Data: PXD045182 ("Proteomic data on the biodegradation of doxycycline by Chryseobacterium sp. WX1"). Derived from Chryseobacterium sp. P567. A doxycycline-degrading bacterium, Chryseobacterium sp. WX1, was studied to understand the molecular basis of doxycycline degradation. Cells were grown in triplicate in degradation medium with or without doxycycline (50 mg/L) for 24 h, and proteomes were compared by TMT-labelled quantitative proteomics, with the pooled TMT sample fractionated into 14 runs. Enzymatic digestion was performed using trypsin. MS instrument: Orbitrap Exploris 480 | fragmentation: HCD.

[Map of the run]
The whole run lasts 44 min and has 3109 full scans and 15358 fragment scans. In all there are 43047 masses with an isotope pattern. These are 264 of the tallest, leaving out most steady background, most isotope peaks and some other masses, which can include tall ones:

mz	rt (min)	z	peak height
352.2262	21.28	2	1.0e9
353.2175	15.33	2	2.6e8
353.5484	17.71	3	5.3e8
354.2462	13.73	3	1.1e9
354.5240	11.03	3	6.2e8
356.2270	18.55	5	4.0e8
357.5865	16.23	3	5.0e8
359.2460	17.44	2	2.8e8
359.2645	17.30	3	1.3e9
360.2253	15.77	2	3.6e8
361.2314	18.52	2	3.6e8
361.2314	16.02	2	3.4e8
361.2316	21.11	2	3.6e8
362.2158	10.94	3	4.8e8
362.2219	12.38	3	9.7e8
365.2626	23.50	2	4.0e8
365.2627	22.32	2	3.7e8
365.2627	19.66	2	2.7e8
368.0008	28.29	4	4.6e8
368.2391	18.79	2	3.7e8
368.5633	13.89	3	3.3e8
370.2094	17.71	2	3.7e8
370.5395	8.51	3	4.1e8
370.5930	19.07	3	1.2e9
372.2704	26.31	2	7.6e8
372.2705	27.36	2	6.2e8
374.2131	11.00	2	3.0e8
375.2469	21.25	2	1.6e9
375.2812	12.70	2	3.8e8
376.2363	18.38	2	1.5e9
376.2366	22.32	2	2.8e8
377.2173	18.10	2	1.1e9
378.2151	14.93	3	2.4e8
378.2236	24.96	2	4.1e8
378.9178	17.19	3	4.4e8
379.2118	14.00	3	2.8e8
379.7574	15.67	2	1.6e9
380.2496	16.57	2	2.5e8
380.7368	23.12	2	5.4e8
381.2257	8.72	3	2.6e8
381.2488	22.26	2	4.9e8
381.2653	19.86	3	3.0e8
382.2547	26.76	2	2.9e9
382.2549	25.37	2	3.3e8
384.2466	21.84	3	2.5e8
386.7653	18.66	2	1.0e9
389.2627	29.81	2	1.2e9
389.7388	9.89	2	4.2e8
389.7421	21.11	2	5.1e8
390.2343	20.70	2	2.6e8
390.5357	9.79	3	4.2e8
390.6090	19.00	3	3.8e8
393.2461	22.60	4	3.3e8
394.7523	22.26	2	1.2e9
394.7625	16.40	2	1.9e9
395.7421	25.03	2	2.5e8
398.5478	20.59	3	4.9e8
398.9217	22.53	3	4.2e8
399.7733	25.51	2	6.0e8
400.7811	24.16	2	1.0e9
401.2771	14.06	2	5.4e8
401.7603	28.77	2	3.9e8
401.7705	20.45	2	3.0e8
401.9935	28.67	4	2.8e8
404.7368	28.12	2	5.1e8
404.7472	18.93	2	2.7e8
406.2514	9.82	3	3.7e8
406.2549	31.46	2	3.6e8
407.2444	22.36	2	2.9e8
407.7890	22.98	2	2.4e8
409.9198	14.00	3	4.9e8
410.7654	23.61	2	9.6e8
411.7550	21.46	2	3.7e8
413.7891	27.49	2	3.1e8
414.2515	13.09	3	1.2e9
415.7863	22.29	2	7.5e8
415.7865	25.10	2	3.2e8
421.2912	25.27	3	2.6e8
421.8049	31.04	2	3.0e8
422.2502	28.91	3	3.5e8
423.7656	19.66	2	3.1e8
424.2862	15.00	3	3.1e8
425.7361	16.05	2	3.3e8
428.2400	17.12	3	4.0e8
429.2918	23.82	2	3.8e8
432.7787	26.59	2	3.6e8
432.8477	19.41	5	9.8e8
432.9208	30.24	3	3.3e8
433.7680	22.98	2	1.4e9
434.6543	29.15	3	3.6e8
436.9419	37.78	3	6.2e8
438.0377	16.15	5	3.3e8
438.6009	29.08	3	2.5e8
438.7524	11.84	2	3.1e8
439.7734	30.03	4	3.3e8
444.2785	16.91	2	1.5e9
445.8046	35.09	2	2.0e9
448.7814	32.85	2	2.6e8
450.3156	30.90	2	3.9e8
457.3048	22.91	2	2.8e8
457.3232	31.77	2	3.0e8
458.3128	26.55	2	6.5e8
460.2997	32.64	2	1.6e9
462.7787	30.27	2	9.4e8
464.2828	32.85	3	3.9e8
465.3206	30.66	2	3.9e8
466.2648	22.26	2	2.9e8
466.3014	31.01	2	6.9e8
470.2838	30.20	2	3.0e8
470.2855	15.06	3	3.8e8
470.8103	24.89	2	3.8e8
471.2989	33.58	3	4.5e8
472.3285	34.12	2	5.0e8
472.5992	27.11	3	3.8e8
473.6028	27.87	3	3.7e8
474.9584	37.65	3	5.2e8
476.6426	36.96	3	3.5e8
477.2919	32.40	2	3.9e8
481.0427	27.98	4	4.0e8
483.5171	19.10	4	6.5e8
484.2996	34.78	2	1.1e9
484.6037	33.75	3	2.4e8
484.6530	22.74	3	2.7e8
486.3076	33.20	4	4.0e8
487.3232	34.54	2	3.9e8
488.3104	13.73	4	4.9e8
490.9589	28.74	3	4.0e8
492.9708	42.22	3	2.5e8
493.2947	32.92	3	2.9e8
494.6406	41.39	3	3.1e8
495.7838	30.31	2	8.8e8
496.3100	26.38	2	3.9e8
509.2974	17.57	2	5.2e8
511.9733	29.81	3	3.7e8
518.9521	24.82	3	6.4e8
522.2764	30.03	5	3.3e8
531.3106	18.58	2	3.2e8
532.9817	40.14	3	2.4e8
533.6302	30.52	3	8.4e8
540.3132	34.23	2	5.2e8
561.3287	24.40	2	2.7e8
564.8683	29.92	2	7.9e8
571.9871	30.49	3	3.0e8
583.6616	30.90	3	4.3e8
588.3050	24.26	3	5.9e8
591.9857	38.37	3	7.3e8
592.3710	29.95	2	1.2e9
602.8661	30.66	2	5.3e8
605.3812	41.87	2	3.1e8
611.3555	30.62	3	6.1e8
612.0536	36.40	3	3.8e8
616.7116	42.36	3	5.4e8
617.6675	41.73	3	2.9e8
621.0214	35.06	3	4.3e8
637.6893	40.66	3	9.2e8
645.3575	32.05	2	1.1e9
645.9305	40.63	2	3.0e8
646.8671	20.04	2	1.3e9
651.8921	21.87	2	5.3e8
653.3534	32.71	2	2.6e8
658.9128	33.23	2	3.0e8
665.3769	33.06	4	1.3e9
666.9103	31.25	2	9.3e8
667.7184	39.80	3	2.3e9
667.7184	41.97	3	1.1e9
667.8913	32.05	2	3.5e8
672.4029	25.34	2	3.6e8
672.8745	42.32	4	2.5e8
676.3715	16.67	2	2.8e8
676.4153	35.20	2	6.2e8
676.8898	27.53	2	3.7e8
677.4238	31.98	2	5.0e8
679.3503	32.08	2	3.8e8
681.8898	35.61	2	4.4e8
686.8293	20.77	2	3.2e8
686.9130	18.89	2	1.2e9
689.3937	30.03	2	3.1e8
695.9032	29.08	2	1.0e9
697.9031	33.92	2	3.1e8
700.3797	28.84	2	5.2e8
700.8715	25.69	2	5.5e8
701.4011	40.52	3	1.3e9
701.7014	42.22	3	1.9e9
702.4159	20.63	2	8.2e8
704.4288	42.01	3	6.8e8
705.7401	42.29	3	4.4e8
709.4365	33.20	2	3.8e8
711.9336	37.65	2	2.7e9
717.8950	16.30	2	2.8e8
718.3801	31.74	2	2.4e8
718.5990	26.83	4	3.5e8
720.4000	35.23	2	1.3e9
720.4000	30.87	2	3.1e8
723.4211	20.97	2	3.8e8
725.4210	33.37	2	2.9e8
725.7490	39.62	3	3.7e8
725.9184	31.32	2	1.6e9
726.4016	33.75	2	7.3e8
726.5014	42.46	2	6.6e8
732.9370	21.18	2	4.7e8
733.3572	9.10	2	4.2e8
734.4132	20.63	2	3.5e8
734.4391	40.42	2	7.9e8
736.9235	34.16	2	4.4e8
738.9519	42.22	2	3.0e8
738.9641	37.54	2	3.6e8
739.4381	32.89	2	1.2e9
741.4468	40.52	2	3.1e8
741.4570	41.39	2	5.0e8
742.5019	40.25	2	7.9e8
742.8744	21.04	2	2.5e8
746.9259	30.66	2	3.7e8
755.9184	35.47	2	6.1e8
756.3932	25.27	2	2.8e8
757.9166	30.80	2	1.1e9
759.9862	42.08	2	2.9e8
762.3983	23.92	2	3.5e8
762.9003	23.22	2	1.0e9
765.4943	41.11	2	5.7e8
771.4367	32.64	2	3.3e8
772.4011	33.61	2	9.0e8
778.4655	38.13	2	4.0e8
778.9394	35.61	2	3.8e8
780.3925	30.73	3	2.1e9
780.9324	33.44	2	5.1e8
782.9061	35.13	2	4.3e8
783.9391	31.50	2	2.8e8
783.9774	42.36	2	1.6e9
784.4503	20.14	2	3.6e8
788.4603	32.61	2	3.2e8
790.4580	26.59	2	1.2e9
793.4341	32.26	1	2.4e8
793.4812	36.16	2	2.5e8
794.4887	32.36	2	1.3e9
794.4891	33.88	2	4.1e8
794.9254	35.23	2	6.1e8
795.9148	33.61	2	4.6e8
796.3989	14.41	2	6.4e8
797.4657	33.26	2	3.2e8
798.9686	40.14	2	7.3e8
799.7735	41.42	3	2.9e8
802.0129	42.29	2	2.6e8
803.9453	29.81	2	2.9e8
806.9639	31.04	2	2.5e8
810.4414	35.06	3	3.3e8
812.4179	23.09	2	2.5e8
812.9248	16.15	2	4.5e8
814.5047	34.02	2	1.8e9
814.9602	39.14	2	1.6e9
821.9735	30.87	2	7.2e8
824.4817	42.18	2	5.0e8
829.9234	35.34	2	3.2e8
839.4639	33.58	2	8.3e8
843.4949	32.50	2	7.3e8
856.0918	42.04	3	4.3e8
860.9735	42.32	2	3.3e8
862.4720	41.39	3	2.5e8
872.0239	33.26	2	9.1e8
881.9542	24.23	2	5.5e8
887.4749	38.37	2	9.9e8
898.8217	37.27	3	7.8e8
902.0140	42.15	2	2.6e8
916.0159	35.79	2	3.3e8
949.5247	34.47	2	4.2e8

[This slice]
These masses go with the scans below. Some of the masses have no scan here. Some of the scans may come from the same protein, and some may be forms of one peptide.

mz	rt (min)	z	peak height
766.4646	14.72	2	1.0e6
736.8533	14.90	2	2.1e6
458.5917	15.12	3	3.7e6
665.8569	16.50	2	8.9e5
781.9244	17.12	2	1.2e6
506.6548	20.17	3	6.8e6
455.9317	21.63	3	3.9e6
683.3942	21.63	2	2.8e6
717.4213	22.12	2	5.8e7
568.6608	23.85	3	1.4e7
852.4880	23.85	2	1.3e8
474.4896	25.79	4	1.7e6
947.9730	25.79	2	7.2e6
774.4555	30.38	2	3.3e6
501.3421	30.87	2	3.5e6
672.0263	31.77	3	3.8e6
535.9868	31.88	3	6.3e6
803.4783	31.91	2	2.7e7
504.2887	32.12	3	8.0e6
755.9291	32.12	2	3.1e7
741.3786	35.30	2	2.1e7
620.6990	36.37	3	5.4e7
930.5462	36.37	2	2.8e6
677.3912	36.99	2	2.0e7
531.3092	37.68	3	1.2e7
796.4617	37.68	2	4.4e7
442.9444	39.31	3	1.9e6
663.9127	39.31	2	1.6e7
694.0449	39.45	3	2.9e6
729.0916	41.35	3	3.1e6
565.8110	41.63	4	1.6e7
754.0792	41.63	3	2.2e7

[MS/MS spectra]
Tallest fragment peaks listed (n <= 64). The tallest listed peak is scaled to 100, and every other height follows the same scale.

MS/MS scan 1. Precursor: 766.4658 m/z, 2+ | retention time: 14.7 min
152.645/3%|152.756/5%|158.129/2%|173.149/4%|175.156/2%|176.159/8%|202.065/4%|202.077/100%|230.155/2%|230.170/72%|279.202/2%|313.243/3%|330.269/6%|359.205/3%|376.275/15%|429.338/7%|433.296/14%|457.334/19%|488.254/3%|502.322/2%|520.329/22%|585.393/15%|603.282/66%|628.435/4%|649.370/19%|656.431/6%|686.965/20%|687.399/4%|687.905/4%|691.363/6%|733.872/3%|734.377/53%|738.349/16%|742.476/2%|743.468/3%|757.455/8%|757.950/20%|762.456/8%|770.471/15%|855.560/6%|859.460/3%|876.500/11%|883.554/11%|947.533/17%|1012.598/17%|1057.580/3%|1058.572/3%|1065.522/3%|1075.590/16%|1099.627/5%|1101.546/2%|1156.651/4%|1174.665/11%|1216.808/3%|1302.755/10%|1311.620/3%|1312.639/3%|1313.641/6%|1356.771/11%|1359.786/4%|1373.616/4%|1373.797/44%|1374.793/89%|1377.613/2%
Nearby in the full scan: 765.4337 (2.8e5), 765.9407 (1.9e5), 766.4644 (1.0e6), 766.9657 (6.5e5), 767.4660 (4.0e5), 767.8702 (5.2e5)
Interpreted peaks: whole tag 230.170 | a1 330.269 | y1 376.275 | a2 429.338 | y2 433.296 | b2 457.334 | y3-H2O 502.322 | y3 520.329 | b3 585.393 | a4 628.435 | y4 649.370 | b4 656.431 | a5 742.476 | parent-H2O^2 757.455 | parent-NH3^2 757.950 | y5 762.456 | b5 770.471 | a6 855.560 | y6 876.500 | b6 883.554 | y7 947.533 | b7 1012.598 | y8-H2O 1057.580 | y8-NH3 1058.572 | y8 1075.590 | b8 1099.627 | b9 1156.651 | y9 1174.665
Best hit: K(tmt)VQANIESGK(tmt) - 95%
From: Small ribosomal subunit protein uS19 (rpsS, A0A0N0IVC5, Chryseobacterium indologenes)

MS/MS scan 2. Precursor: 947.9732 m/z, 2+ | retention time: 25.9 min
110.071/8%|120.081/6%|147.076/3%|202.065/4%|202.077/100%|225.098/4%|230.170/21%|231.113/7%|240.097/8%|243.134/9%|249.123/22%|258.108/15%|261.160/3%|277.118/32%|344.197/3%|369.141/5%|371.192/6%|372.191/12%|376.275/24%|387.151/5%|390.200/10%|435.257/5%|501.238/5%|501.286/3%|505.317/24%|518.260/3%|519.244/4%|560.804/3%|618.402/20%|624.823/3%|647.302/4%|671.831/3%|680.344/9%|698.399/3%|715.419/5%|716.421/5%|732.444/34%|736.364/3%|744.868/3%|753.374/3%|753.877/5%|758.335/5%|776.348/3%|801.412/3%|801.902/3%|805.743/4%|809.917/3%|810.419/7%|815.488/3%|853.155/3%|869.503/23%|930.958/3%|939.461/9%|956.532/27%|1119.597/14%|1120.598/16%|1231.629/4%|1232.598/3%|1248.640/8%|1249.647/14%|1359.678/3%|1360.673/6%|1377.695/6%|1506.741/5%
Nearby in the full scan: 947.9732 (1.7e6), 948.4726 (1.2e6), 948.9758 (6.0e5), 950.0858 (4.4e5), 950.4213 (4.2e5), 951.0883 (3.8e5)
Interpreted peaks: immonium H 110.071 | immonium F 120.081 | int(SH) 225.098 | whole tag 230.170 | int(EQ-H2O) 240.097 | int(LE) 243.134 | a2 249.123 | int(EQ) 258.108 | int(FL) 261.160 | b2 277.118 | int(EQE-H2O) 369.141 | int(LEQ) 371.192 | b3-H2O 372.191 | y1 376.275 | int(EQE) 387.151 | b3 390.200 | b4-H2O 501.238 | y2 505.317 | int(FLEQ) 518.260 | b4 519.244 | y3 618.402 | y8^2 624.823 | b5 647.302 | y9-NH3^2 680.344 | y4-NH3 715.419 | y4 732.444 | y10^2 753.374 | b6-H2O 758.335 | b6 776.348 | y11^2 809.917 | y5 869.503 | parent-NH3^2 939.461 | y6 956.532 | y7 1119.597 | y7 iso1 1120.598 | y8 1248.640 | y9-NH3 1359.678
Best hit: EFLEQEYSHNLEK(tmt) - 99%
From: DUF349 domain-containing protein (EU348_14245, A0A411DPI9, Chryseobacterium indologenes)

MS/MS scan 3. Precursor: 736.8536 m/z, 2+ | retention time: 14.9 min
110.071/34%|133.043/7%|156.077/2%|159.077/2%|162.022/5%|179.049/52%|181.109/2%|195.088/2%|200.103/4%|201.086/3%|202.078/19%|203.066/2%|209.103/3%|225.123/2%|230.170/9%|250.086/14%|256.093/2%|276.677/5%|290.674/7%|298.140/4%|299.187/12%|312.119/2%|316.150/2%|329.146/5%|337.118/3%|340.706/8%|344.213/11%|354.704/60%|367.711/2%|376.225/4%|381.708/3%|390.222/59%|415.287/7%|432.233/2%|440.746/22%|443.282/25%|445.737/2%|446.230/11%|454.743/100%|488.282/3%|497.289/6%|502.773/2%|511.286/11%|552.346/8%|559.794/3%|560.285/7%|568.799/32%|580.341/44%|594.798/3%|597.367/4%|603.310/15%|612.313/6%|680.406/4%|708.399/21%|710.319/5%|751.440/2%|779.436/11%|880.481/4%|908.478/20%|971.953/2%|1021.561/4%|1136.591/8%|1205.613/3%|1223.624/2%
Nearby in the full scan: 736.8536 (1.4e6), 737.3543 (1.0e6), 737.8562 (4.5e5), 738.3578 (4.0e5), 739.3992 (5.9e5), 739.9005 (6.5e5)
Interpreted peaks: immonium H 110.071 | immonium C(cam) 133.043 | int(SA) 159.077 | y1 179.049 | int(QA) 200.103 | int(AE) 201.086 | int(DS) 203.066 | whole tag 230.170 | y2 250.086 | int(IDS-H2O) 298.140 | int(IDS) 316.150 | int(QAE) 329.146 | y3 337.118 | b1 344.213 | b5-NH3^2 381.708 | b5^2 390.222 | a2 415.287 | b2 443.282 | b6-H2O^2 445.737 | b6-NH3^2 446.230 | b6^2 454.743 | b7-NH3^2 502.773 | b7^2 511.286 | a3 552.346 | b8-H2O^2 559.794 | b8-NH3^2 560.285 | b8^2 568.799 | b3 580.341 | b9-H2O^2 603.310 | b9^2 612.313 | a4 680.406 | b4 708.399 | a5 751.440 | b5 779.436 | a6 880.481 | b6 908.478 | b7 1021.561 | b8 1136.591 | b9-H2O 1205.613 | b9 1223.624
Best hit: (tmt)-NVHQAEIDSAC(cam) - 99%
From: L-glutamate gamma-semialdehyde dehydrogenase (pruA, A0A1Z3W2Z1, Chryseobacterium indologenes)

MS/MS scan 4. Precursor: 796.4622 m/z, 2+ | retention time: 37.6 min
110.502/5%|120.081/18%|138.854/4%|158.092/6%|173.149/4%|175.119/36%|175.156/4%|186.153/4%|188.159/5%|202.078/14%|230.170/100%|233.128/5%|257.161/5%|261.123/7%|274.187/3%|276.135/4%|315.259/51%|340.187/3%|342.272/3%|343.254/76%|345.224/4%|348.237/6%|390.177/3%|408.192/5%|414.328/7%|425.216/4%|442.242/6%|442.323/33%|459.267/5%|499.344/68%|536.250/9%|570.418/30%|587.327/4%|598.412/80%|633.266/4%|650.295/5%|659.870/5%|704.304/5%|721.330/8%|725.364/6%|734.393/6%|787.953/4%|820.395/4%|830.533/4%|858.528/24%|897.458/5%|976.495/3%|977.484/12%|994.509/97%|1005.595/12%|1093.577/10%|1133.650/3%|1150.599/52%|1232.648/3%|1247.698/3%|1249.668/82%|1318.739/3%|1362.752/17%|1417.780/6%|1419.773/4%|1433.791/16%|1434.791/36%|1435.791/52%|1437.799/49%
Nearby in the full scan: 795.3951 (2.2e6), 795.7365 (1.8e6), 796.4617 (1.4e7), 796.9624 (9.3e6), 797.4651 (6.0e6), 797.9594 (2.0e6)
Interpreted peaks: immonium F 120.081 | y1-NH3 158.092 | y1 175.119 | whole tag 230.170 | int(PY-CO) 233.128 | y2-NH3 257.161 | int(PY) 261.123 | y2 274.187 | int(FQ) 276.135 | a1 315.259 | b1 343.254 | y3 345.224 | int(FQN) 390.177 | int(PYF) 408.192 | a2 414.328 | y4-NH3 442.242 | b2 442.323 | y4 459.267 | b3 499.344 | int(PYFQ) 536.250 | a4 570.418 | y5 587.327 | b4 598.412 | int(PYFQN) 650.295 | int(PYFQNA) 721.330 | y6 734.393 | parent-NH3^2 787.953 | a6 830.533 | b6 858.528 | y7 897.458 | y8-NH3 977.484 | y8 994.509 | b7 1005.595 | y9 1093.577 | b8 1133.650 | y10 1150.599 | y11-NH3 1232.648 | b9 1247.698 | y11 1249.668 | b10 1318.739
Best hit: (tmt)-IVGVPYFQNAVR - 99%
From: 2-iminoacetate synthase ThiH (thiH, A0AAD0Z116, Chryseobacterium indologenes)

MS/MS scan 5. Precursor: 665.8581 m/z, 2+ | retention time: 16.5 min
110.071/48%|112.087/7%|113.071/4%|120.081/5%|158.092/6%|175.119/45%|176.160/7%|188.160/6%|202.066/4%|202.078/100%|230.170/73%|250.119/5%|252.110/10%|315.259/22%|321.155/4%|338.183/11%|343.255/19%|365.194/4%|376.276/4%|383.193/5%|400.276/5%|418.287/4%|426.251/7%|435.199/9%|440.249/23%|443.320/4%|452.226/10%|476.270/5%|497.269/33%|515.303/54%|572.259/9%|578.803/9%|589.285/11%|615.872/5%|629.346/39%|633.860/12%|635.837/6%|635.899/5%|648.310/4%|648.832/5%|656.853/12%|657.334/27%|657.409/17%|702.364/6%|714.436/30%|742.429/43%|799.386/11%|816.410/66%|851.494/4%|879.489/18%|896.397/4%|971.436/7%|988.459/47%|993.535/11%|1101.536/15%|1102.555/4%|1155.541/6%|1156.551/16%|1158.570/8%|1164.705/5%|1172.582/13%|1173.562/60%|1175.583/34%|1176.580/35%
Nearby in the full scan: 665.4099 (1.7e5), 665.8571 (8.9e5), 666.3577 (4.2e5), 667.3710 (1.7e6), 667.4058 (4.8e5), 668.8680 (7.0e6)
Interpreted peaks: immonium H 110.071 | immonium R-NH3 112.087 | y1-NH3 158.092 | y1 175.119 | whole tag 230.170 | int(HN) 252.110 | a1 315.259 | y2-NH3 321.155 | y2 338.183 | b1 343.255 | int(NIH) 365.194 | b2 400.276 | y3-NH3 435.199 | b6^2 440.249 | y3 452.226 | b7^2 497.269 | b3 515.303 | y4-NH3 572.259 | b8^2 578.803 | y4 589.285 | b4 629.346 | parent-H2O^2 656.853 | y5 702.364 | a5 714.436 | b5 742.429 | y6-NH3 799.386 | y6 816.410 | a6 851.494 | b6 879.489 | y8-NH3 971.436 | y8 988.459 | b7 993.535
Best hit: (tmt)-IGDNIHNYR - 99%
From: L-glutamate gamma-semialdehyde dehydrogenase (pruA, A0A1Z3W2Z1, Chryseobacterium indologenes)

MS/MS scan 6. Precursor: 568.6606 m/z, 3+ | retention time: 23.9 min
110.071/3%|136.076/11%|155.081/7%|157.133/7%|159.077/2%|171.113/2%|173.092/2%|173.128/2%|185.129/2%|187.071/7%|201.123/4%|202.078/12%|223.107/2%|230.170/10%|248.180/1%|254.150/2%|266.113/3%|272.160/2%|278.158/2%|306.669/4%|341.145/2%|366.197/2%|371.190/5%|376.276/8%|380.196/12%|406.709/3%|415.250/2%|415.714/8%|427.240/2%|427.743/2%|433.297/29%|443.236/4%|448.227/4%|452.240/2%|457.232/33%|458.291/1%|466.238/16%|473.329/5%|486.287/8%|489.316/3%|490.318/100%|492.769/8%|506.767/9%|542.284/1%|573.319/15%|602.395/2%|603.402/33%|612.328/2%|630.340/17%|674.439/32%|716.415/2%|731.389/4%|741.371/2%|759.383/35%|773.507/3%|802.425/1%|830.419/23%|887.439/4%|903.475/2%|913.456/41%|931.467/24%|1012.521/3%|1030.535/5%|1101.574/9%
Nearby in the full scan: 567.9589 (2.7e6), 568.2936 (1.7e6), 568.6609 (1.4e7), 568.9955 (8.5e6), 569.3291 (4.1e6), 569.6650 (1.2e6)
Interpreted peaks: int(AT-H2O) 155.081 | int(AI-CO) 157.133 | int(AS) 159.077 | int(VA) 171.113 | int(AT) 173.092 | int(TV-CO) 173.128 | int(AI) 185.129 | int(GE) 187.071 | int(TV) 201.123 | whole tag 230.170 | int(ATV-H2O) 254.150 | int(ATV) 272.160 | y1 376.276 | b2 415.250 | y2 433.297 | a3 458.291 | b3 486.287 | y3 490.318 | b4 573.319 | y4 603.402 | b5-H2O 612.328 | b5 630.340 | y5 674.439 | a6 731.389 | b6-H2O 741.371 | b6 759.383 | y6 773.507 | a7 802.425 | b7 830.419 | a8 903.475 | b8-H2O 913.456 | b8 931.467 | b9-H2O 1012.521 | b9 1030.535 | b10 1101.574
Best hit: (tmt)-ANASGEATVAIGGK(tmt) - 99%
From: L-glutamate gamma-semialdehyde dehydrogenase (pruA, A0A1Z3W2Z1, Chryseobacterium indologenes)

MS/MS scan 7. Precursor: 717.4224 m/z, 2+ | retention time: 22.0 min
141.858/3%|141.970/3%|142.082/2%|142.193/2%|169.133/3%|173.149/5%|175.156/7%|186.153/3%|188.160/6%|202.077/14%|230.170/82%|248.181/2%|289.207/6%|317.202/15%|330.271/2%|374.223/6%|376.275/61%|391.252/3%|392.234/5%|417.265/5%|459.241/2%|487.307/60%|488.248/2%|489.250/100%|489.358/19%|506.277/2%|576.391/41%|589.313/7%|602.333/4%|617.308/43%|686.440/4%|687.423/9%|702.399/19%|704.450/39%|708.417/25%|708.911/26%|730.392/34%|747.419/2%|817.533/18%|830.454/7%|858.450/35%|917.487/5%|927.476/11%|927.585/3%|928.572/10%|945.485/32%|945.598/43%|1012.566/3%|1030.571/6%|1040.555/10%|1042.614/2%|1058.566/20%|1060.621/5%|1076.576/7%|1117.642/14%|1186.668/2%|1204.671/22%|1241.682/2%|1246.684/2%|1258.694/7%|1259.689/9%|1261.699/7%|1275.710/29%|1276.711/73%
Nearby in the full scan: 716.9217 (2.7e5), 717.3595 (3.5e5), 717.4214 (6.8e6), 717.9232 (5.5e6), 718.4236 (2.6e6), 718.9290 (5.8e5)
Interpreted peaks: whole tag 230.170 | a1 289.207 | b1 317.202 | b2 374.223 | y1 376.275 | b3 489.250 | y2 489.358 | y3 576.391 | a4 589.313 | b4 617.308 | y4-H2O 686.440 | y4-NH3 687.423 | a5 702.399 | y4 704.450 | parent-H2O^2 708.417 | parent-NH3^2 708.911 | b5 730.392 | y5 817.533 | a6 830.454 | b6 858.450 | a7 917.487 | b7-H2O 927.476 | y6-H2O 927.585 | y6-NH3 928.572 | b7 945.485 | y6 945.598 | a8 1030.571 | b8-H2O 1040.555 | y7-H2O 1042.614 | b8 1058.566 | y7 1060.621 | y8 1117.642
Best hit: (tmt)-SGDQIQSIK(tmt) - 99%
From: Bifunctional aspartate kinase/homoserine dehydrogenase I (thrA, A0A411DK89, Chryseobacterium indologenes)

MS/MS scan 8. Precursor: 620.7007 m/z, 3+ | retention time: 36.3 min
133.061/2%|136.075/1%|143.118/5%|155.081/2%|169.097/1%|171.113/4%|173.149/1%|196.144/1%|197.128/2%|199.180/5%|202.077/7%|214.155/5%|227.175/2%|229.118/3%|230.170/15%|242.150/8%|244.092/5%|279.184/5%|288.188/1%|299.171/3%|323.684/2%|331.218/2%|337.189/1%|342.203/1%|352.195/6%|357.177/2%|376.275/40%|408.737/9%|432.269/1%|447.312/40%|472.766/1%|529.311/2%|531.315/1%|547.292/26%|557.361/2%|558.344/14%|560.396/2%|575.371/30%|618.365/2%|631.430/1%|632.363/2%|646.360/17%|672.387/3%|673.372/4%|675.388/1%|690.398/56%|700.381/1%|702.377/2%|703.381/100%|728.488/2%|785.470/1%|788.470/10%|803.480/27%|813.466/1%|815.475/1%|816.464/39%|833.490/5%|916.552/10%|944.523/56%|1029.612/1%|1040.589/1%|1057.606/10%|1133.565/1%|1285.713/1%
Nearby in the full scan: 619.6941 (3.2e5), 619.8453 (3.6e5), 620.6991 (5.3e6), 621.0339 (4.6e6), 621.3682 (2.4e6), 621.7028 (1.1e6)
Interpreted peaks: int(GL-CO) 143.118 | int(GL) 171.113 | int(II-CO) 199.180 | int(LQ-CO) 214.155 | int(II) 227.175 | int(ID) 229.118 | whole tag 230.170 | int(LQ) 242.150 | int(DQ) 244.092 | y3^2 288.188 | int(GLQ) 299.171 | b1 331.218 | y4-NH3^2 337.189 | int(IID) 342.203 | int(IDQ) 357.177 | y1 376.275 | b2 432.269 | y2 447.312 | b3 547.292 | y3-H2O 557.361 | y3-NH3 558.344 | y3 575.371 | a4 618.365 | b4 646.360 | y4-H2O 672.387 | y4-NH3 673.372 | a5 675.388 | y4 690.398 | b5 703.381 | y5-H2O 785.470 | a6 788.470 | y5 803.480 | b6 816.464 | b7 944.523 | a8 1029.612 | b8-NH3 1040.589 | b8 1057.606 | b10 1285.713
Best hit: (tmt)-TTDVGLQIIDQAK(tmt) - 99%
From: LysR family transcriptional regulator (EU348_13060, A0A411DNW0, Chryseobacterium indologenes)

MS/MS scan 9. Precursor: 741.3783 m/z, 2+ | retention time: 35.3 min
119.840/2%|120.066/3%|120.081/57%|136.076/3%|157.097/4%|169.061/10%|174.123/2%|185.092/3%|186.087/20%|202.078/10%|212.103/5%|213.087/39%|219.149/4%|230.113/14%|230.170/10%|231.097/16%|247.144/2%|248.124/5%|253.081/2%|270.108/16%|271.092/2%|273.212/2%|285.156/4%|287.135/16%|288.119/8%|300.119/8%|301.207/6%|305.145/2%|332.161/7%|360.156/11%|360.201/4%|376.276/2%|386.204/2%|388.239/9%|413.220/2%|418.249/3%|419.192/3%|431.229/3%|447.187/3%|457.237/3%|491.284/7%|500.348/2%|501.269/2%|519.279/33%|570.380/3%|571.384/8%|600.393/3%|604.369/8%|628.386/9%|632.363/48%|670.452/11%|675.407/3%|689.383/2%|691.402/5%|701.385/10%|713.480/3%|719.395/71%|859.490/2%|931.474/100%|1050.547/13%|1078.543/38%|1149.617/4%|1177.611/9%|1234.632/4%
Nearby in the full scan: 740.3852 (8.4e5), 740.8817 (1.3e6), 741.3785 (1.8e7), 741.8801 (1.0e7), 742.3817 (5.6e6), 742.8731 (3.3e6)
Interpreted peaks: y1 120.066 | immonium F 120.081 | int(VG) 157.097 | int(SP) 185.092 | int(GQ) 186.087 | int(PD) 213.087 | int(FV-CO) 219.149 | y2-H2O 230.113 | whole tag 230.170 | y2-NH3 231.097 | int(FV) 247.144 | y2 248.124 | a1 273.212 | int(VGQ) 285.156 | y3-H2O 287.135 | y3-NH3 288.119 | int(SPD) 300.119 | b1 301.207 | y3 305.145 | int(SMI) 332.161 | int(PDF) 360.156 | y4-H2O 386.204 | b2 388.239 | int(SMIS) 419.192 | int(SPDF) 447.187 | a3 491.284 | b3-H2O 501.269 | b3 519.279 | a4 604.369 | b4 632.363 | a5 691.402 | b5-H2O 701.385 | b5 719.395 | b7 931.474 | a8 1050.547 | b8 1078.543 | a9 1149.617 | b9 1177.611 | b10 1234.632
Best hit: (tmt)-ASMISPDFVGQT - 99%
From: Small ribosomal subunit protein uS19 (rpsS, A0A0N0IVC5, Chryseobacterium indologenes)

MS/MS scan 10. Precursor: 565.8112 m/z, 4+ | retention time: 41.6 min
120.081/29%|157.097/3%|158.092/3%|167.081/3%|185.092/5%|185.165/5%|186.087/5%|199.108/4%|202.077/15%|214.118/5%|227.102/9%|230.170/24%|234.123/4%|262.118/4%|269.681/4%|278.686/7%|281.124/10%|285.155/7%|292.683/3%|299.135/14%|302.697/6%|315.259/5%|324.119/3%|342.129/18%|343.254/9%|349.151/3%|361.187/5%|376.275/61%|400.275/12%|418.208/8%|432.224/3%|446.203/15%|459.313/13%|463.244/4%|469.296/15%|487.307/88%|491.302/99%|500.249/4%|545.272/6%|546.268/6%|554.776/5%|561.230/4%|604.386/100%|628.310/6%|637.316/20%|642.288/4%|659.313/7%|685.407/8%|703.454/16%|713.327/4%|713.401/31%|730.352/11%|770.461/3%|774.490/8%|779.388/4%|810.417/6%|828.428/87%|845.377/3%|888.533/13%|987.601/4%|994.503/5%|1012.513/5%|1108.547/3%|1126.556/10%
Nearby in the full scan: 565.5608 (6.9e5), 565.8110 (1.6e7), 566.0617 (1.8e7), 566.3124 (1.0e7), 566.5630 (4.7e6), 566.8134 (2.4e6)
Interpreted peaks: immonium F 120.081 | int(SP-CO) 157.097 | int(NA-CO) 158.092 | int(SP-H2O) 167.081 | int(SP) 185.092 | int(NA) 186.087 | int(PE-CO) 199.108 | int(VN) 214.118 | int(PE) 227.102 | whole tag 230.170 | int(NF-CO) 234.123 | int(NF) 262.118 | int(PSN-H2O) 281.124 | int(VNA) 285.155 | int(PSN) 299.135 | y3^2 302.697 | a1 315.259 | int(PED-H2O) 324.119 | int(PED) 342.129 | b1 343.254 | int(SNF) 349.151 | int(NFV) 361.187 | y1 376.275 | b2 400.275 | int(FVNA) 432.224 | int(PSNF) 446.203 | a3 459.313 | b3-H2O 469.296 | b3 487.307 | y2 491.302 | int(PSNFV) 545.272 | y3 604.386 | int(PSNFVN) 659.313 | a5 685.407 | y4 703.454 | b5 713.401 | y5 774.490 | b6-H2O 810.417 | b6 828.428 | y6 888.533 | y7 987.601 | b8-H2O 994.503 | b8 1012.513 | b9-H2O 1108.547 | b9 1126.556
Best hit: (tmt)-IGSPEDPSNFVNAVIDK(tmt) - 99%
From: L-glutamate gamma-semialdehyde dehydrogenase (pruA, A0A1Z3W2Z1, Chryseobacterium indologenes)

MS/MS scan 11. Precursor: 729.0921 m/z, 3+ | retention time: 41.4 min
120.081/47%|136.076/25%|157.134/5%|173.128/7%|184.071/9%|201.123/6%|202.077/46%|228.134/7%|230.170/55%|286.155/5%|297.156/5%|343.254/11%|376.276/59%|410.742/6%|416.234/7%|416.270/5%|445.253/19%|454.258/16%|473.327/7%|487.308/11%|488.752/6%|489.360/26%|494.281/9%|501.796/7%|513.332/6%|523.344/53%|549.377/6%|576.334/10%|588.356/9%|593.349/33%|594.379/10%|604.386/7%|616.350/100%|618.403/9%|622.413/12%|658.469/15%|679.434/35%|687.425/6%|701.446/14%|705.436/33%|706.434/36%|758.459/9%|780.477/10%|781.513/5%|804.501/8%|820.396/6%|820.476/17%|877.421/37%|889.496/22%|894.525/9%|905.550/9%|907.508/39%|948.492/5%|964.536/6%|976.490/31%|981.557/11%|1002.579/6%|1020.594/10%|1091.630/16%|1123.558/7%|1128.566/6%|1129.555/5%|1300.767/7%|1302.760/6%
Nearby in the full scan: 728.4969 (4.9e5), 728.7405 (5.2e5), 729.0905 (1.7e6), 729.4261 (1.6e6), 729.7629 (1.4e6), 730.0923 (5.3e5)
Interpreted peaks: immonium F 120.081 | immonium Y 136.076 | int(SI-CO) 173.128 | int(SI) 201.123 | int(IN) 228.134 | whole tag 230.170 | y1 376.276 | b2 494.281 | y2 523.344 | b3 593.349 | y3 622.413 | y4 679.434 | b4 706.434 | y5 780.477 | b5 820.476 | b6-H2O 889.496 | y6 894.525 | b6 907.508 | y7-NH3 964.536 | y7 981.557 | b7-H2O 1002.579 | b7 1020.594 | b8 1091.630
Best hit: (tmt)-TYVINSIALSNTGVFK(tmt) - 99%
From: SusE outer membrane protein domain-containing protein (EU348_09375, A0A411DLY6, Chryseobacterium indologenes)

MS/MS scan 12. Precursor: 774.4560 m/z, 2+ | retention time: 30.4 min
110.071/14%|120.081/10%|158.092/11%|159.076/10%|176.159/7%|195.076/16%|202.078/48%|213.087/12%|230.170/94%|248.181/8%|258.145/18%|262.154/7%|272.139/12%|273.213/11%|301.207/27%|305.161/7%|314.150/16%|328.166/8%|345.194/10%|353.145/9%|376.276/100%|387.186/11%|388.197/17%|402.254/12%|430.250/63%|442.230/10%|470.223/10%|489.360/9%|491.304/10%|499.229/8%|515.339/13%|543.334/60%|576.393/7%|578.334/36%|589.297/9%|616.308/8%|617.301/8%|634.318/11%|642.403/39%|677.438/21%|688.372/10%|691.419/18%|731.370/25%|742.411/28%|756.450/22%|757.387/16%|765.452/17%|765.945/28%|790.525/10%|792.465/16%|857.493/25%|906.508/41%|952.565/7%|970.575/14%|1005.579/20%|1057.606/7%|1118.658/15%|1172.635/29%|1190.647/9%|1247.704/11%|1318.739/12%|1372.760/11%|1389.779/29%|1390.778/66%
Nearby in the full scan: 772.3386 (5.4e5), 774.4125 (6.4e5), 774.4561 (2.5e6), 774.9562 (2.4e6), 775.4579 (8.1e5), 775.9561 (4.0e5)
Interpreted peaks: whole tag 230.170 | a1 273.213 | b1 301.207 | y1 376.276 | a2 402.254 | b2 430.250 | y2 491.304 | a3 515.339 | b3 543.334 | y3 578.334 | b4 642.403 | y4 691.419 | b5 756.450 | parent-H2O^2 765.452 | parent-NH3^2 765.945 | y5 792.465 | b6 857.493 | y6 906.508 | b7-H2O 952.565 | b7 970.575 | y7 1005.579 | b8 1057.606 | y8 1118.658 | b9 1172.635 | y9 1247.704
Best hit: (tmt)-AELVNTISN(deam)K(tmt) - 99%
From: DNA-binding protein (AOB46_16145, A0A0N0ZTD9, Chryseobacterium indologenes)

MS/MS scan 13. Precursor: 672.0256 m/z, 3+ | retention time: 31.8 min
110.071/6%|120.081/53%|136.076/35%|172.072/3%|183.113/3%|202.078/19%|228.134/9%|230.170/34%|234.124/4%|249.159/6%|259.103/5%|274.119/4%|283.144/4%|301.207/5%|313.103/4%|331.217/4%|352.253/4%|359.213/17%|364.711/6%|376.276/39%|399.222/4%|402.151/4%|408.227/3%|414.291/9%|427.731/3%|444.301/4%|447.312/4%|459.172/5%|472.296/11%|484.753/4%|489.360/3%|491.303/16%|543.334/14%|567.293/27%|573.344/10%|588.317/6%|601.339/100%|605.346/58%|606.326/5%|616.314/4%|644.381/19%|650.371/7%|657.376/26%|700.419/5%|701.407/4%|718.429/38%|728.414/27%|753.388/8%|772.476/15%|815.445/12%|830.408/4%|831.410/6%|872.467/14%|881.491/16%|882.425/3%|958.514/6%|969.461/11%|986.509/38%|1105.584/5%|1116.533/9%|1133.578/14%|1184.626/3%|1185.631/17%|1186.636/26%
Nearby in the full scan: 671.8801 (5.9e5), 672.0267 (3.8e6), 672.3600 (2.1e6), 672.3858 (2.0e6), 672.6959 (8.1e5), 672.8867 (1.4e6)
Interpreted peaks: immonium F 120.081 | immonium Y 136.076 | int(GN) 172.072 | int(IN) 228.134 | whole tag 230.170 | int(SGN) 259.103 | b1 301.207 | y1 376.276 | b2 414.291 | y2 491.303 | b3 543.334 | y3-NH3 588.317 | y3 605.346 | b4 657.376 | y4-H2O 700.419 | y4-NH3 701.407 | y4 718.429 | b5 728.414 | b6 815.445 | b7 872.467 | y5 881.491 | a8 958.514 | b8 986.509 | a9 1105.584 | b9 1133.578
Best hit: (tmt)-ALENASGNFYINDK(tmt) - 99%
From: L-glutamate gamma-semialdehyde dehydrogenase (pruA, A0A1Z3W2Z1, Chryseobacterium indologenes)

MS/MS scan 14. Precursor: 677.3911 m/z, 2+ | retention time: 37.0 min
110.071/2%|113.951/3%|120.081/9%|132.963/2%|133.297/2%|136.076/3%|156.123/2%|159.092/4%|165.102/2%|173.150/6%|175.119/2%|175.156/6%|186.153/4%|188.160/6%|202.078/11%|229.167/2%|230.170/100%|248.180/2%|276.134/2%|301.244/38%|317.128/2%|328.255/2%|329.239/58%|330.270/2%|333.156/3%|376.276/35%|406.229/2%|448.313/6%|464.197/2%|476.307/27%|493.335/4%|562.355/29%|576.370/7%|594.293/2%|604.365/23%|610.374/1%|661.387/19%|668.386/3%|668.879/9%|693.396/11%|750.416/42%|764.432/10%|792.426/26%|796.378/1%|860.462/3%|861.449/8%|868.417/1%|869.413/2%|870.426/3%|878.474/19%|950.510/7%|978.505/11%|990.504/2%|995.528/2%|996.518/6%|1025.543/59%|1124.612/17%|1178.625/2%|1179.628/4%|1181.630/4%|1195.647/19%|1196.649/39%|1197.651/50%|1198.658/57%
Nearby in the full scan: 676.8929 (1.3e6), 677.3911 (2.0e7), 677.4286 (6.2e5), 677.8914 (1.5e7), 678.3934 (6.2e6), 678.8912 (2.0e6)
Interpreted peaks: immonium F 120.081 | immonium W 159.092 | whole tag 230.170 | int(FQ) 276.134 | a1 301.244 | int(QGM) 317.128 | b1 329.239 | int(FQG) 333.156 | y1 376.276 | a2 448.313 | int(FQGM) 464.197 | b2 476.307 | y2 562.355 | a3 576.370 | b3 604.365 | b4 661.387 | parent-H2O^2 668.386 | parent-NH3^2 668.879 | y3 693.396 | y4 750.416 | a5 764.432 | b5 792.426 | y5-NH3 861.449 | y5 878.474 | a6 950.510 | b6 978.505 | y6 1025.543
Best hit: (tmt)-VFQGMWK(tmt) - 99%
From: L-glutamate gamma-semialdehyde dehydrogenase (pruA, A0A1Z3W2Z1, Chryseobacterium indologenes)

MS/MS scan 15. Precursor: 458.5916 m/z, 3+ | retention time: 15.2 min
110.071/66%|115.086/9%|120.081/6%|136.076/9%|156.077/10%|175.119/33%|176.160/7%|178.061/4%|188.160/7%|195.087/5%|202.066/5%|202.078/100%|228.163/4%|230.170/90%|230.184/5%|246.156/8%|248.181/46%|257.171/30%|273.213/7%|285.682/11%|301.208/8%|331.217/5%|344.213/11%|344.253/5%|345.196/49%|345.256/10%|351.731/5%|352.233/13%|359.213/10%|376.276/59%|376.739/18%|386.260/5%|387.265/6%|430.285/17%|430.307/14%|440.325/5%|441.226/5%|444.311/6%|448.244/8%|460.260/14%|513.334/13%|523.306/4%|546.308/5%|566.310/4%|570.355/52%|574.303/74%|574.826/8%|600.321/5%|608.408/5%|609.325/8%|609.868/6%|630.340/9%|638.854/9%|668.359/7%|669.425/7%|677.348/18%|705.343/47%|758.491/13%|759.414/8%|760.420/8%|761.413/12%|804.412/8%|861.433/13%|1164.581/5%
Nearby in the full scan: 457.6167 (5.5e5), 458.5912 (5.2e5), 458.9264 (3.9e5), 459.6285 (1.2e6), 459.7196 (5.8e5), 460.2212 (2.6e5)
Interpreted peaks: immonium H 110.071 | whole tag 230.170 | y2^2 257.171 | y3^2 285.682 | b1 331.217 | y1 376.276 | b2 460.260 | y2 513.334 | a3 546.308 | y3 570.355 | b3 574.303 | y4 669.425 | a4 677.348 | b4 705.343 | b5 804.412 | b6 861.433
Best hit: (tmt)-TENMVGHK(tmt) - 99%
From: Small ribosomal subunit protein uS19 (rpsS, A0A0N0IVC5, Chryseobacterium indologenes)

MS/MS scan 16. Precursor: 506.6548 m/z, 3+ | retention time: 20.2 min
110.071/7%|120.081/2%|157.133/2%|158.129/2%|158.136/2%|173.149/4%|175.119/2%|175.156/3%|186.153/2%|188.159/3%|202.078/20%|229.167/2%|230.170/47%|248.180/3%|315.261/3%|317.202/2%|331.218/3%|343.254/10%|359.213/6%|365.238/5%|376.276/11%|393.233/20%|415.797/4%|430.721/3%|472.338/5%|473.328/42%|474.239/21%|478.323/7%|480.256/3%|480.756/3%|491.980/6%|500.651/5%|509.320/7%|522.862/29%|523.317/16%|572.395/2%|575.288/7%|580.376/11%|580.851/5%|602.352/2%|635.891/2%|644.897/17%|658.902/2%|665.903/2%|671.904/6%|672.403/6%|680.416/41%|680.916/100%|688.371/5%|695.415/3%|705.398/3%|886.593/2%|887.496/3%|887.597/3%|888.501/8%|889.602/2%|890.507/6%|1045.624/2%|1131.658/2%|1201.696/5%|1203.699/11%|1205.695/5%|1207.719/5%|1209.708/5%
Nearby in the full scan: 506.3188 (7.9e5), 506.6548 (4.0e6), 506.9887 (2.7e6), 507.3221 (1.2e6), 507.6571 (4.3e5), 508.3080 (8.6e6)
Interpreted peaks: whole tag 230.170 | a1 331.218 | b1 359.213 | y1 376.276 | y3^2 415.797 | y4^2 472.338 | y2 473.328 | b2 474.239 | parent-H2O^3 500.651 | y5^2 522.862 | b5^2 523.317 | int(TLK(tmt)) 572.395 | b3 575.288 | y6^2 580.376 | b4 688.371 | b5 1045.624
Best hit: (tmt)-EN(deam)TLK(tmt)PK(tmt) - 99%
From: LysR family transcriptional regulator (EU348_13060, A0A411DNW0, Chryseobacterium indologenes)

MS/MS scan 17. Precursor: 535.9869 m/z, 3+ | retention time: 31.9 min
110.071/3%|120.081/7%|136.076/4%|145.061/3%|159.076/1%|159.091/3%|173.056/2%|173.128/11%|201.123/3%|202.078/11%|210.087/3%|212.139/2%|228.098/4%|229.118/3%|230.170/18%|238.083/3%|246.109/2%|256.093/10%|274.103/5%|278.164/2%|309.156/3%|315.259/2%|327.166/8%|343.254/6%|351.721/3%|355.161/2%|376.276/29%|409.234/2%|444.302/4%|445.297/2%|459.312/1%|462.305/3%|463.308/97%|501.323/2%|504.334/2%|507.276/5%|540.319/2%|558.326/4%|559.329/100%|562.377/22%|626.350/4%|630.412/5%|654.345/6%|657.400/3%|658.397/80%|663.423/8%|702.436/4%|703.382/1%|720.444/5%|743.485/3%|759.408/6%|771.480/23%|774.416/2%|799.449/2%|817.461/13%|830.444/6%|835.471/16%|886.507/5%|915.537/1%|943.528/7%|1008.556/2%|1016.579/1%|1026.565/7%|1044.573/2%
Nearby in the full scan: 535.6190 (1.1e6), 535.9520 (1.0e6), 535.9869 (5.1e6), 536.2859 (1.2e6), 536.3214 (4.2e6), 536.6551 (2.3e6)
Interpreted peaks: int(N(deam)G-CO) 145.061 | int(GT) 159.076 | int(N(deam)G) 173.056 | int(TV-CO) 173.128 | int(TV) 201.123 | int(IN(deam)) 229.118 | whole tag 230.170 | int(N(deam)GT-H2O) 256.093 | int(N(deam)GT) 274.103 | a1 315.259 | b1 343.254 | y5-H2O^2 351.721 | y1 376.276 | y6-H2O^2 409.234 | b2 444.302 | y2-H2O 445.297 | y2 463.308 | b3 559.329 | y3 562.377 | b4 658.397 | y4 663.423 | y5-H2O 702.436 | y5 720.444 | a5 743.485 | b5 771.480 | y6-H2O 817.461 | y6 835.471 | b6 886.507 | a7 915.537 | b7 943.528 | a8 1016.579 | b8-H2O 1026.565 | b8 1044.573
Best hit: (tmt)-LTDVIN(deam)GTVSK(tmt) - 99%
From: T9SS type A sorting domain-containing protein (EU348_15290, A0A411DQ80, Chryseobacterium indologenes)

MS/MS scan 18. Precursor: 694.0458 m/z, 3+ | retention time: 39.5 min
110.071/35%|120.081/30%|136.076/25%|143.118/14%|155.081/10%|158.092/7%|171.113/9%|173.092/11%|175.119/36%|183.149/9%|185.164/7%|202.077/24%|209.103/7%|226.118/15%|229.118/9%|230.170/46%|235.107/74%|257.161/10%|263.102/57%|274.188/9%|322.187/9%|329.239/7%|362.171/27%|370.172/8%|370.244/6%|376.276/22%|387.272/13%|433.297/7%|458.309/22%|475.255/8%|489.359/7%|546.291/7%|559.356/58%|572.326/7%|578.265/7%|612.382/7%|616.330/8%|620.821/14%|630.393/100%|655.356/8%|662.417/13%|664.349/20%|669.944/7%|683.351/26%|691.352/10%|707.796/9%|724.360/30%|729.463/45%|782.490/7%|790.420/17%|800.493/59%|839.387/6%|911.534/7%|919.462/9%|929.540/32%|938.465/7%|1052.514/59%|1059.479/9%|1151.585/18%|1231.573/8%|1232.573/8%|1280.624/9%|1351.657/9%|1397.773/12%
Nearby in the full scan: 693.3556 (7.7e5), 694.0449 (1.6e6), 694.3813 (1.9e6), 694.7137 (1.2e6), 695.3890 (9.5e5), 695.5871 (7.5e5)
Interpreted peaks: immonium H 110.071 | immonium F 120.081 | int(AV-CO) 143.118 | int(AT-H2O) 155.081 | y1-NH3 158.092 | int(AV) 171.113 | int(AT) 173.092 | y1 175.119 | int(AH) 209.103 | int(VE) 229.118 | a2 235.107 | y2-NH3 257.161 | b2 263.102 | y2 274.188 | int(IAH) 322.187 | b3 362.171 | int(PSAN) 370.172 | y3-NH3 370.244 | y3 387.272 | y4 458.309 | b4 475.255 | b5 546.291 | y5 559.356 | y6-H2O 612.382 | y6 630.393 | a6 655.356 | b6 683.351 | y7 729.463 | y8-H2O 782.490 | y8 800.493 | y9-H2O 911.534 | y9 929.540 | b9 938.465 | b10 1052.514 | b11 1151.585 | b12 1280.624 | b13 1351.657 | y14 1397.773
Best hit: DFVIAHPSANVEAVATALVR - 99%
From: L-glutamate gamma-semialdehyde dehydrogenase (pruA, A0A1Z3W2Z1, Chryseobacterium indologenes)

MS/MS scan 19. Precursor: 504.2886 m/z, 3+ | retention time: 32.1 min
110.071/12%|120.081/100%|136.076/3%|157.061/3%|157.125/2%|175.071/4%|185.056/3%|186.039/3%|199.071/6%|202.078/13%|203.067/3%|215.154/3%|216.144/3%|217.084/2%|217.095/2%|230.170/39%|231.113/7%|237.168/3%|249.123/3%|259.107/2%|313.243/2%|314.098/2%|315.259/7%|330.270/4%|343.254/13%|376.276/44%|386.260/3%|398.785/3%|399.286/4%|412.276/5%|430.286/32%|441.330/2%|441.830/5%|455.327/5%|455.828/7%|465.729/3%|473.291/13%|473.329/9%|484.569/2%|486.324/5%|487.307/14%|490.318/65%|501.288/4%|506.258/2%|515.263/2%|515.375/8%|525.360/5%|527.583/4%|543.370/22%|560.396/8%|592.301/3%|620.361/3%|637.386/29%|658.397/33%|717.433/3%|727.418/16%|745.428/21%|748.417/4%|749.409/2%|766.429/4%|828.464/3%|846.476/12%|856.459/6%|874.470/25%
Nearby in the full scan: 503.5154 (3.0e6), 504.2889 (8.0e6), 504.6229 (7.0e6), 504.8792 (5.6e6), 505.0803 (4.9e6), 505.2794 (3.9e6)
Interpreted peaks: immonium F 120.081 | int(N(deam)S-CO) 175.071 | int(N(deam)S-H2O) 185.056 | int(N(deam)S) 203.067 | whole tag 230.170 | a1 315.259 | b1 343.254 | y1 376.276 | b2-H2O 412.276 | b2 430.286 | y2-NH3 473.291 | y2 490.318 | a3 515.375 | b3-H2O 525.360 | b3 543.370 | y3-NH3 620.361 | y3 637.386 | b4 658.397 | a5 717.433 | b5-H2O 727.418 | b5 745.428 | y4-H2O 748.417 | y4-NH3 749.409 | y4 766.429 | a6 846.476 | b6-H2O 856.459 | b6 874.470
Best hit: (tmt)-ISIN(deam)SEFNK(tmt) - 99%
From: DUF349 domain-containing protein (EU348_14245, A0A411DPI9, Chryseobacterium indologenes)

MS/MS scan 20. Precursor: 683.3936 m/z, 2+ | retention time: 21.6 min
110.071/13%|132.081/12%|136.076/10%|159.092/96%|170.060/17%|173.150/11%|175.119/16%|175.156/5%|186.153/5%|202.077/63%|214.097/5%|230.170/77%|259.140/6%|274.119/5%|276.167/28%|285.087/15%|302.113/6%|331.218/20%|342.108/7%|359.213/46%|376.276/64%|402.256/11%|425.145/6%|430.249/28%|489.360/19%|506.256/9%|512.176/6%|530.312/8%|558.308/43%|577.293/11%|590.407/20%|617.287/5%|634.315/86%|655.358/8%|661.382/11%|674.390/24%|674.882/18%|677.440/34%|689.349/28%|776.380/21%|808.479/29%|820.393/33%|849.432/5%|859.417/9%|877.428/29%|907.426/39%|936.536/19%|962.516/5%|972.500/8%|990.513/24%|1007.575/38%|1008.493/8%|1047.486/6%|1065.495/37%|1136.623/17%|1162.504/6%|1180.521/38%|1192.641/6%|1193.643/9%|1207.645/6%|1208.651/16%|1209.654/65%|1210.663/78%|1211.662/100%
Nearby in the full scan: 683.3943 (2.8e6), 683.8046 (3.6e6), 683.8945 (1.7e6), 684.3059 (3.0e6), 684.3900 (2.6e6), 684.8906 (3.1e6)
Interpreted peaks: whole tag 230.170 | a1 331.218 | b1 359.213 | y1 376.276 | a2 402.256 | b2 430.249 | y2 489.360 | a3 530.312 | b3 558.308 | y3 590.407 | parent-H2O^2 674.390 | parent-NH3^2 674.882 | y4 677.440 | b4 689.349 | b5 776.380 | y5 808.479 | a6 849.432 | b6-H2O 859.417 | b6 877.428 | y6 936.536 | a7 962.516 | b7-H2O 972.500 | b7 990.513 | y7 1007.575
Best hit: (tmt)-EAQMSTIK(tmt) - 99%
From: L-glutamate gamma-semialdehyde dehydrogenase (pruA, A0A1Z3W2Z1, Chryseobacterium indologenes)

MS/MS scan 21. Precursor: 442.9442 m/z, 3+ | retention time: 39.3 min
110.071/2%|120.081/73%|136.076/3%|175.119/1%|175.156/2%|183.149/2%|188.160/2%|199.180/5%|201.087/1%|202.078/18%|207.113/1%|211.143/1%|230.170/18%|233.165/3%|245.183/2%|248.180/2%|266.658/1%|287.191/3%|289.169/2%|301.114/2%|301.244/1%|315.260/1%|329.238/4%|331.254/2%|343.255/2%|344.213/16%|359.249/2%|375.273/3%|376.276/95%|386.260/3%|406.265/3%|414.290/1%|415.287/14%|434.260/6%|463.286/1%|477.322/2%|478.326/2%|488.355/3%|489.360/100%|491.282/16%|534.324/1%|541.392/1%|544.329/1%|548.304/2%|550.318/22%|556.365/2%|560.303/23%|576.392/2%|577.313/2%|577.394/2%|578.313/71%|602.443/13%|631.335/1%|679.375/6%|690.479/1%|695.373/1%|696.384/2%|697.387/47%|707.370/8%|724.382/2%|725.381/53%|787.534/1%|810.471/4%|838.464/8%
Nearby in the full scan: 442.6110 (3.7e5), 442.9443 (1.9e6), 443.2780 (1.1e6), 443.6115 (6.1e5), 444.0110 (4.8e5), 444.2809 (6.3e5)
Interpreted peaks: immonium F 120.081 | whole tag 230.170 | y2^2 245.183 | b1 287.191 | y1-NH3 359.249 | y1 376.276 | a2 406.265 | b2 434.260 | a3 463.286 | y2 489.360 | b3 491.282 | a4 550.318 | b4-H2O 560.303 | b4 578.313 | y3 602.443 | a5 697.387 | b5-H2O 707.370 | b5 725.381 | a6 810.471 | b6 838.464
Best hit: (tmt)-GFGSFIIK(tmt) - 99%
From: DNA-binding protein (AOB46_16145, A0A0N0ZTD9, Chryseobacterium indologenes)

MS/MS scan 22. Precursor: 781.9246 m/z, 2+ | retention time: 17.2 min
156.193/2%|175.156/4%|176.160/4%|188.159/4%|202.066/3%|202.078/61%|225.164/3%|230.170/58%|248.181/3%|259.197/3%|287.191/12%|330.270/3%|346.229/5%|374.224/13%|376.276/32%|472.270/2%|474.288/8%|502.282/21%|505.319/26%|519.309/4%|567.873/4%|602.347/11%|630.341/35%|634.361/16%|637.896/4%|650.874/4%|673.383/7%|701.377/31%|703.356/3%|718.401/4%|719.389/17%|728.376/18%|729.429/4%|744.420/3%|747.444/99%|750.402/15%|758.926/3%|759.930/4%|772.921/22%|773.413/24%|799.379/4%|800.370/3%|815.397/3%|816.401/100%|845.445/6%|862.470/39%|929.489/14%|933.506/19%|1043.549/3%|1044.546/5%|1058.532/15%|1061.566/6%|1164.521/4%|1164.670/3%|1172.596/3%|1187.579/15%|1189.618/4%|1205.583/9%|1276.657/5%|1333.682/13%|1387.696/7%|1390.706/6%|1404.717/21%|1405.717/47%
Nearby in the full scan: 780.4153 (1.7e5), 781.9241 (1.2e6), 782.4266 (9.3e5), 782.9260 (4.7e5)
Interpreted peaks: whole tag 230.170 | a1 259.197 | b1 287.191 | a2 346.229 | b2 374.224 | y1 376.276 | a3 474.288 | b3 502.282 | y2 505.319 | a4 602.347 | b4 630.341 | y3 634.361 | a5 673.383 | b5 701.377 | y4-H2O 729.429 | y4 747.444 | parent-H2O^2 772.921 | parent-NH3^2 773.413 | b6-NH3 799.379 | b6 816.401 | y5-NH3 845.445 | y5 862.470 | b7 929.489 | y6 933.506 | y7-H2O 1043.549 | y7-NH3 1044.546 | b8 1058.532 | y7 1061.566 | y8-NH3 1172.596 | b9 1187.579 | y8 1189.618 | y9 1276.657
Best hit: (tmt)-GSQQAN(deam)LEEK(tmt) - 99%
From: DUF349 domain-containing protein (EU348_14245, A0A411DPI9, Chryseobacterium indologenes)

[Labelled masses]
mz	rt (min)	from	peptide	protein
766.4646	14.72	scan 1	K(tmt)VQANIESGK(tmt)	rpsS
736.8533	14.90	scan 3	(tmt)-NVHQAEIDSAC(cam)	pruA
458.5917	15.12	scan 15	(tmt)-TENMVGHK(tmt)	rpsS
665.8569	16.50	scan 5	(tmt)-IGDNIHNYR	pruA
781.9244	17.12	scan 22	(tmt)-GSQQAN(deam)LEEK(tmt)	DUF349 domain-containing protein (A0A411DPI9)
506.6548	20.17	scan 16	(tmt)-EN(deam)TLK(tmt)PK(tmt)	LysR family transcriptional regulator (A0A411DNW0)
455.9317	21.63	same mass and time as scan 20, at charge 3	(tmt)-EAQMSTIK(tmt)	pruA
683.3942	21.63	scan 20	(tmt)-EAQMSTIK(tmt)	pruA
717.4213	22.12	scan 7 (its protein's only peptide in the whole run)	(tmt)-SGDQIQSIK(tmt)	thrA (rests on one peptide)
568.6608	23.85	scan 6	(tmt)-ANASGEATVAIGGK(tmt)	pruA
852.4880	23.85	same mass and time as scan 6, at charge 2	(tmt)-ANASGEATVAIGGK(tmt)	pruA
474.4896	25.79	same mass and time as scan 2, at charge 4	EFLEQEYSHNLEK(tmt)	DUF349 domain-containing protein (A0A411DPI9)
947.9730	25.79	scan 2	EFLEQEYSHNLEK(tmt)	DUF349 domain-containing protein (A0A411DPI9)
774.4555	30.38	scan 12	(tmt)-AELVNTISN(deam)K(tmt)	DNA-binding protein (A0A0N0ZTD9)
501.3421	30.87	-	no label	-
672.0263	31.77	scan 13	(tmt)-ALENASGNFYINDK(tmt)	pruA
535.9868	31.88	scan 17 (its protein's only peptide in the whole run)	(tmt)-LTDVIN(deam)GTVSK(tmt)	T9SS type A sorting domain-containing protein (A0A411DQ80) (rests on one peptide)
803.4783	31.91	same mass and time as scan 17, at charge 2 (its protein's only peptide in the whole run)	(tmt)-LTDVIN(deam)GTVSK(tmt)	T9SS type A sorting domain-containing protein (A0A411DQ80) (rests on one peptide)
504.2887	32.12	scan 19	(tmt)-ISIN(deam)SEFNK(tmt)	DUF349 domain-containing protein (A0A411DPI9)
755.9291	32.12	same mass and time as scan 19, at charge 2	(tmt)-ISIN(deam)SEFNK(tmt)	DUF349 domain-containing protein (A0A411DPI9)
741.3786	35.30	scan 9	(tmt)-ASMISPDFVGQT	rpsS
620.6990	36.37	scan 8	(tmt)-TTDVGLQIIDQAK(tmt)	LysR family transcriptional regulator (A0A411DNW0)
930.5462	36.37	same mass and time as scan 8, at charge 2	(tmt)-TTDVGLQIIDQAK(tmt)	LysR family transcriptional regulator (A0A411DNW0)
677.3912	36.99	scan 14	(tmt)-VFQGMWK(tmt)	pruA
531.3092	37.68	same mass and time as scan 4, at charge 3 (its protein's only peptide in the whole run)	(tmt)-IVGVPYFQNAVR	thiH (rests on one peptide)
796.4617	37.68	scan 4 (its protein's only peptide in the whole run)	(tmt)-IVGVPYFQNAVR	thiH (rests on one peptide)
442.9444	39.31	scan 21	(tmt)-GFGSFIIK(tmt)	DNA-binding protein (A0A0N0ZTD9)
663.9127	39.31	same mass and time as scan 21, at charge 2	(tmt)-GFGSFIIK(tmt)	DNA-binding protein (A0A0N0ZTD9)
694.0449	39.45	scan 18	DFVIAHPSANVEAVATALVR	pruA
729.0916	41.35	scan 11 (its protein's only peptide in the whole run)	(tmt)-TYVINSIALSNTGVFK(tmt)	SusE outer membrane protein domain-containing protein (A0A411DLY6) (rests on one peptide)
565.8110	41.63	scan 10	(tmt)-IGSPEDPSNFVNAVIDK(tmt)	pruA
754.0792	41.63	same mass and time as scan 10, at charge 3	(tmt)-IGSPEDPSNFVNAVIDK(tmt)	pruA

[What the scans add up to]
- Scans 1, 9 and 15: 3 peptides of Small ribosomal subunit protein uS19 (rpsS, A0A0N0IVC5, Chryseobacterium indologenes). These scans cover residues 18-27, 37-48 and 63-70 of its 92 residues.
- Scans 2, 19 and 22: 3 peptides of DUF349 domain-containing protein (EU348_14245, A0A411DPI9, Chryseobacterium indologenes). These scans cover residues 210-222, 375-384 and 499-507 of its 599 residues.
- Scans 3, 5, 6, 10, 13, 14, 18 and 20: 8 peptides of L-glutamate gamma-semialdehyde dehydrogenase (pruA, A0A1Z3W2Z1, Chryseobacterium indologenes). These scans cover residues 133-143, 269-275, 277-285, 298-317, 348-372, 385-398 and 474-487 of its 541 residues.
- Scans 8 and 16: 2 peptides of LysR family transcriptional regulator (EU348_13060, A0A411DNW0, Chryseobacterium indologenes). These scans cover residues 57-69 and 213-219 of its 316 residues.
- Scans 12 and 21: 2 peptides of DNA-binding protein (AOB46_16145, A0A0N0ZTD9, Chryseobacterium indologenes). These scans cover residues 4-13 and 46-53 of its 96 residues.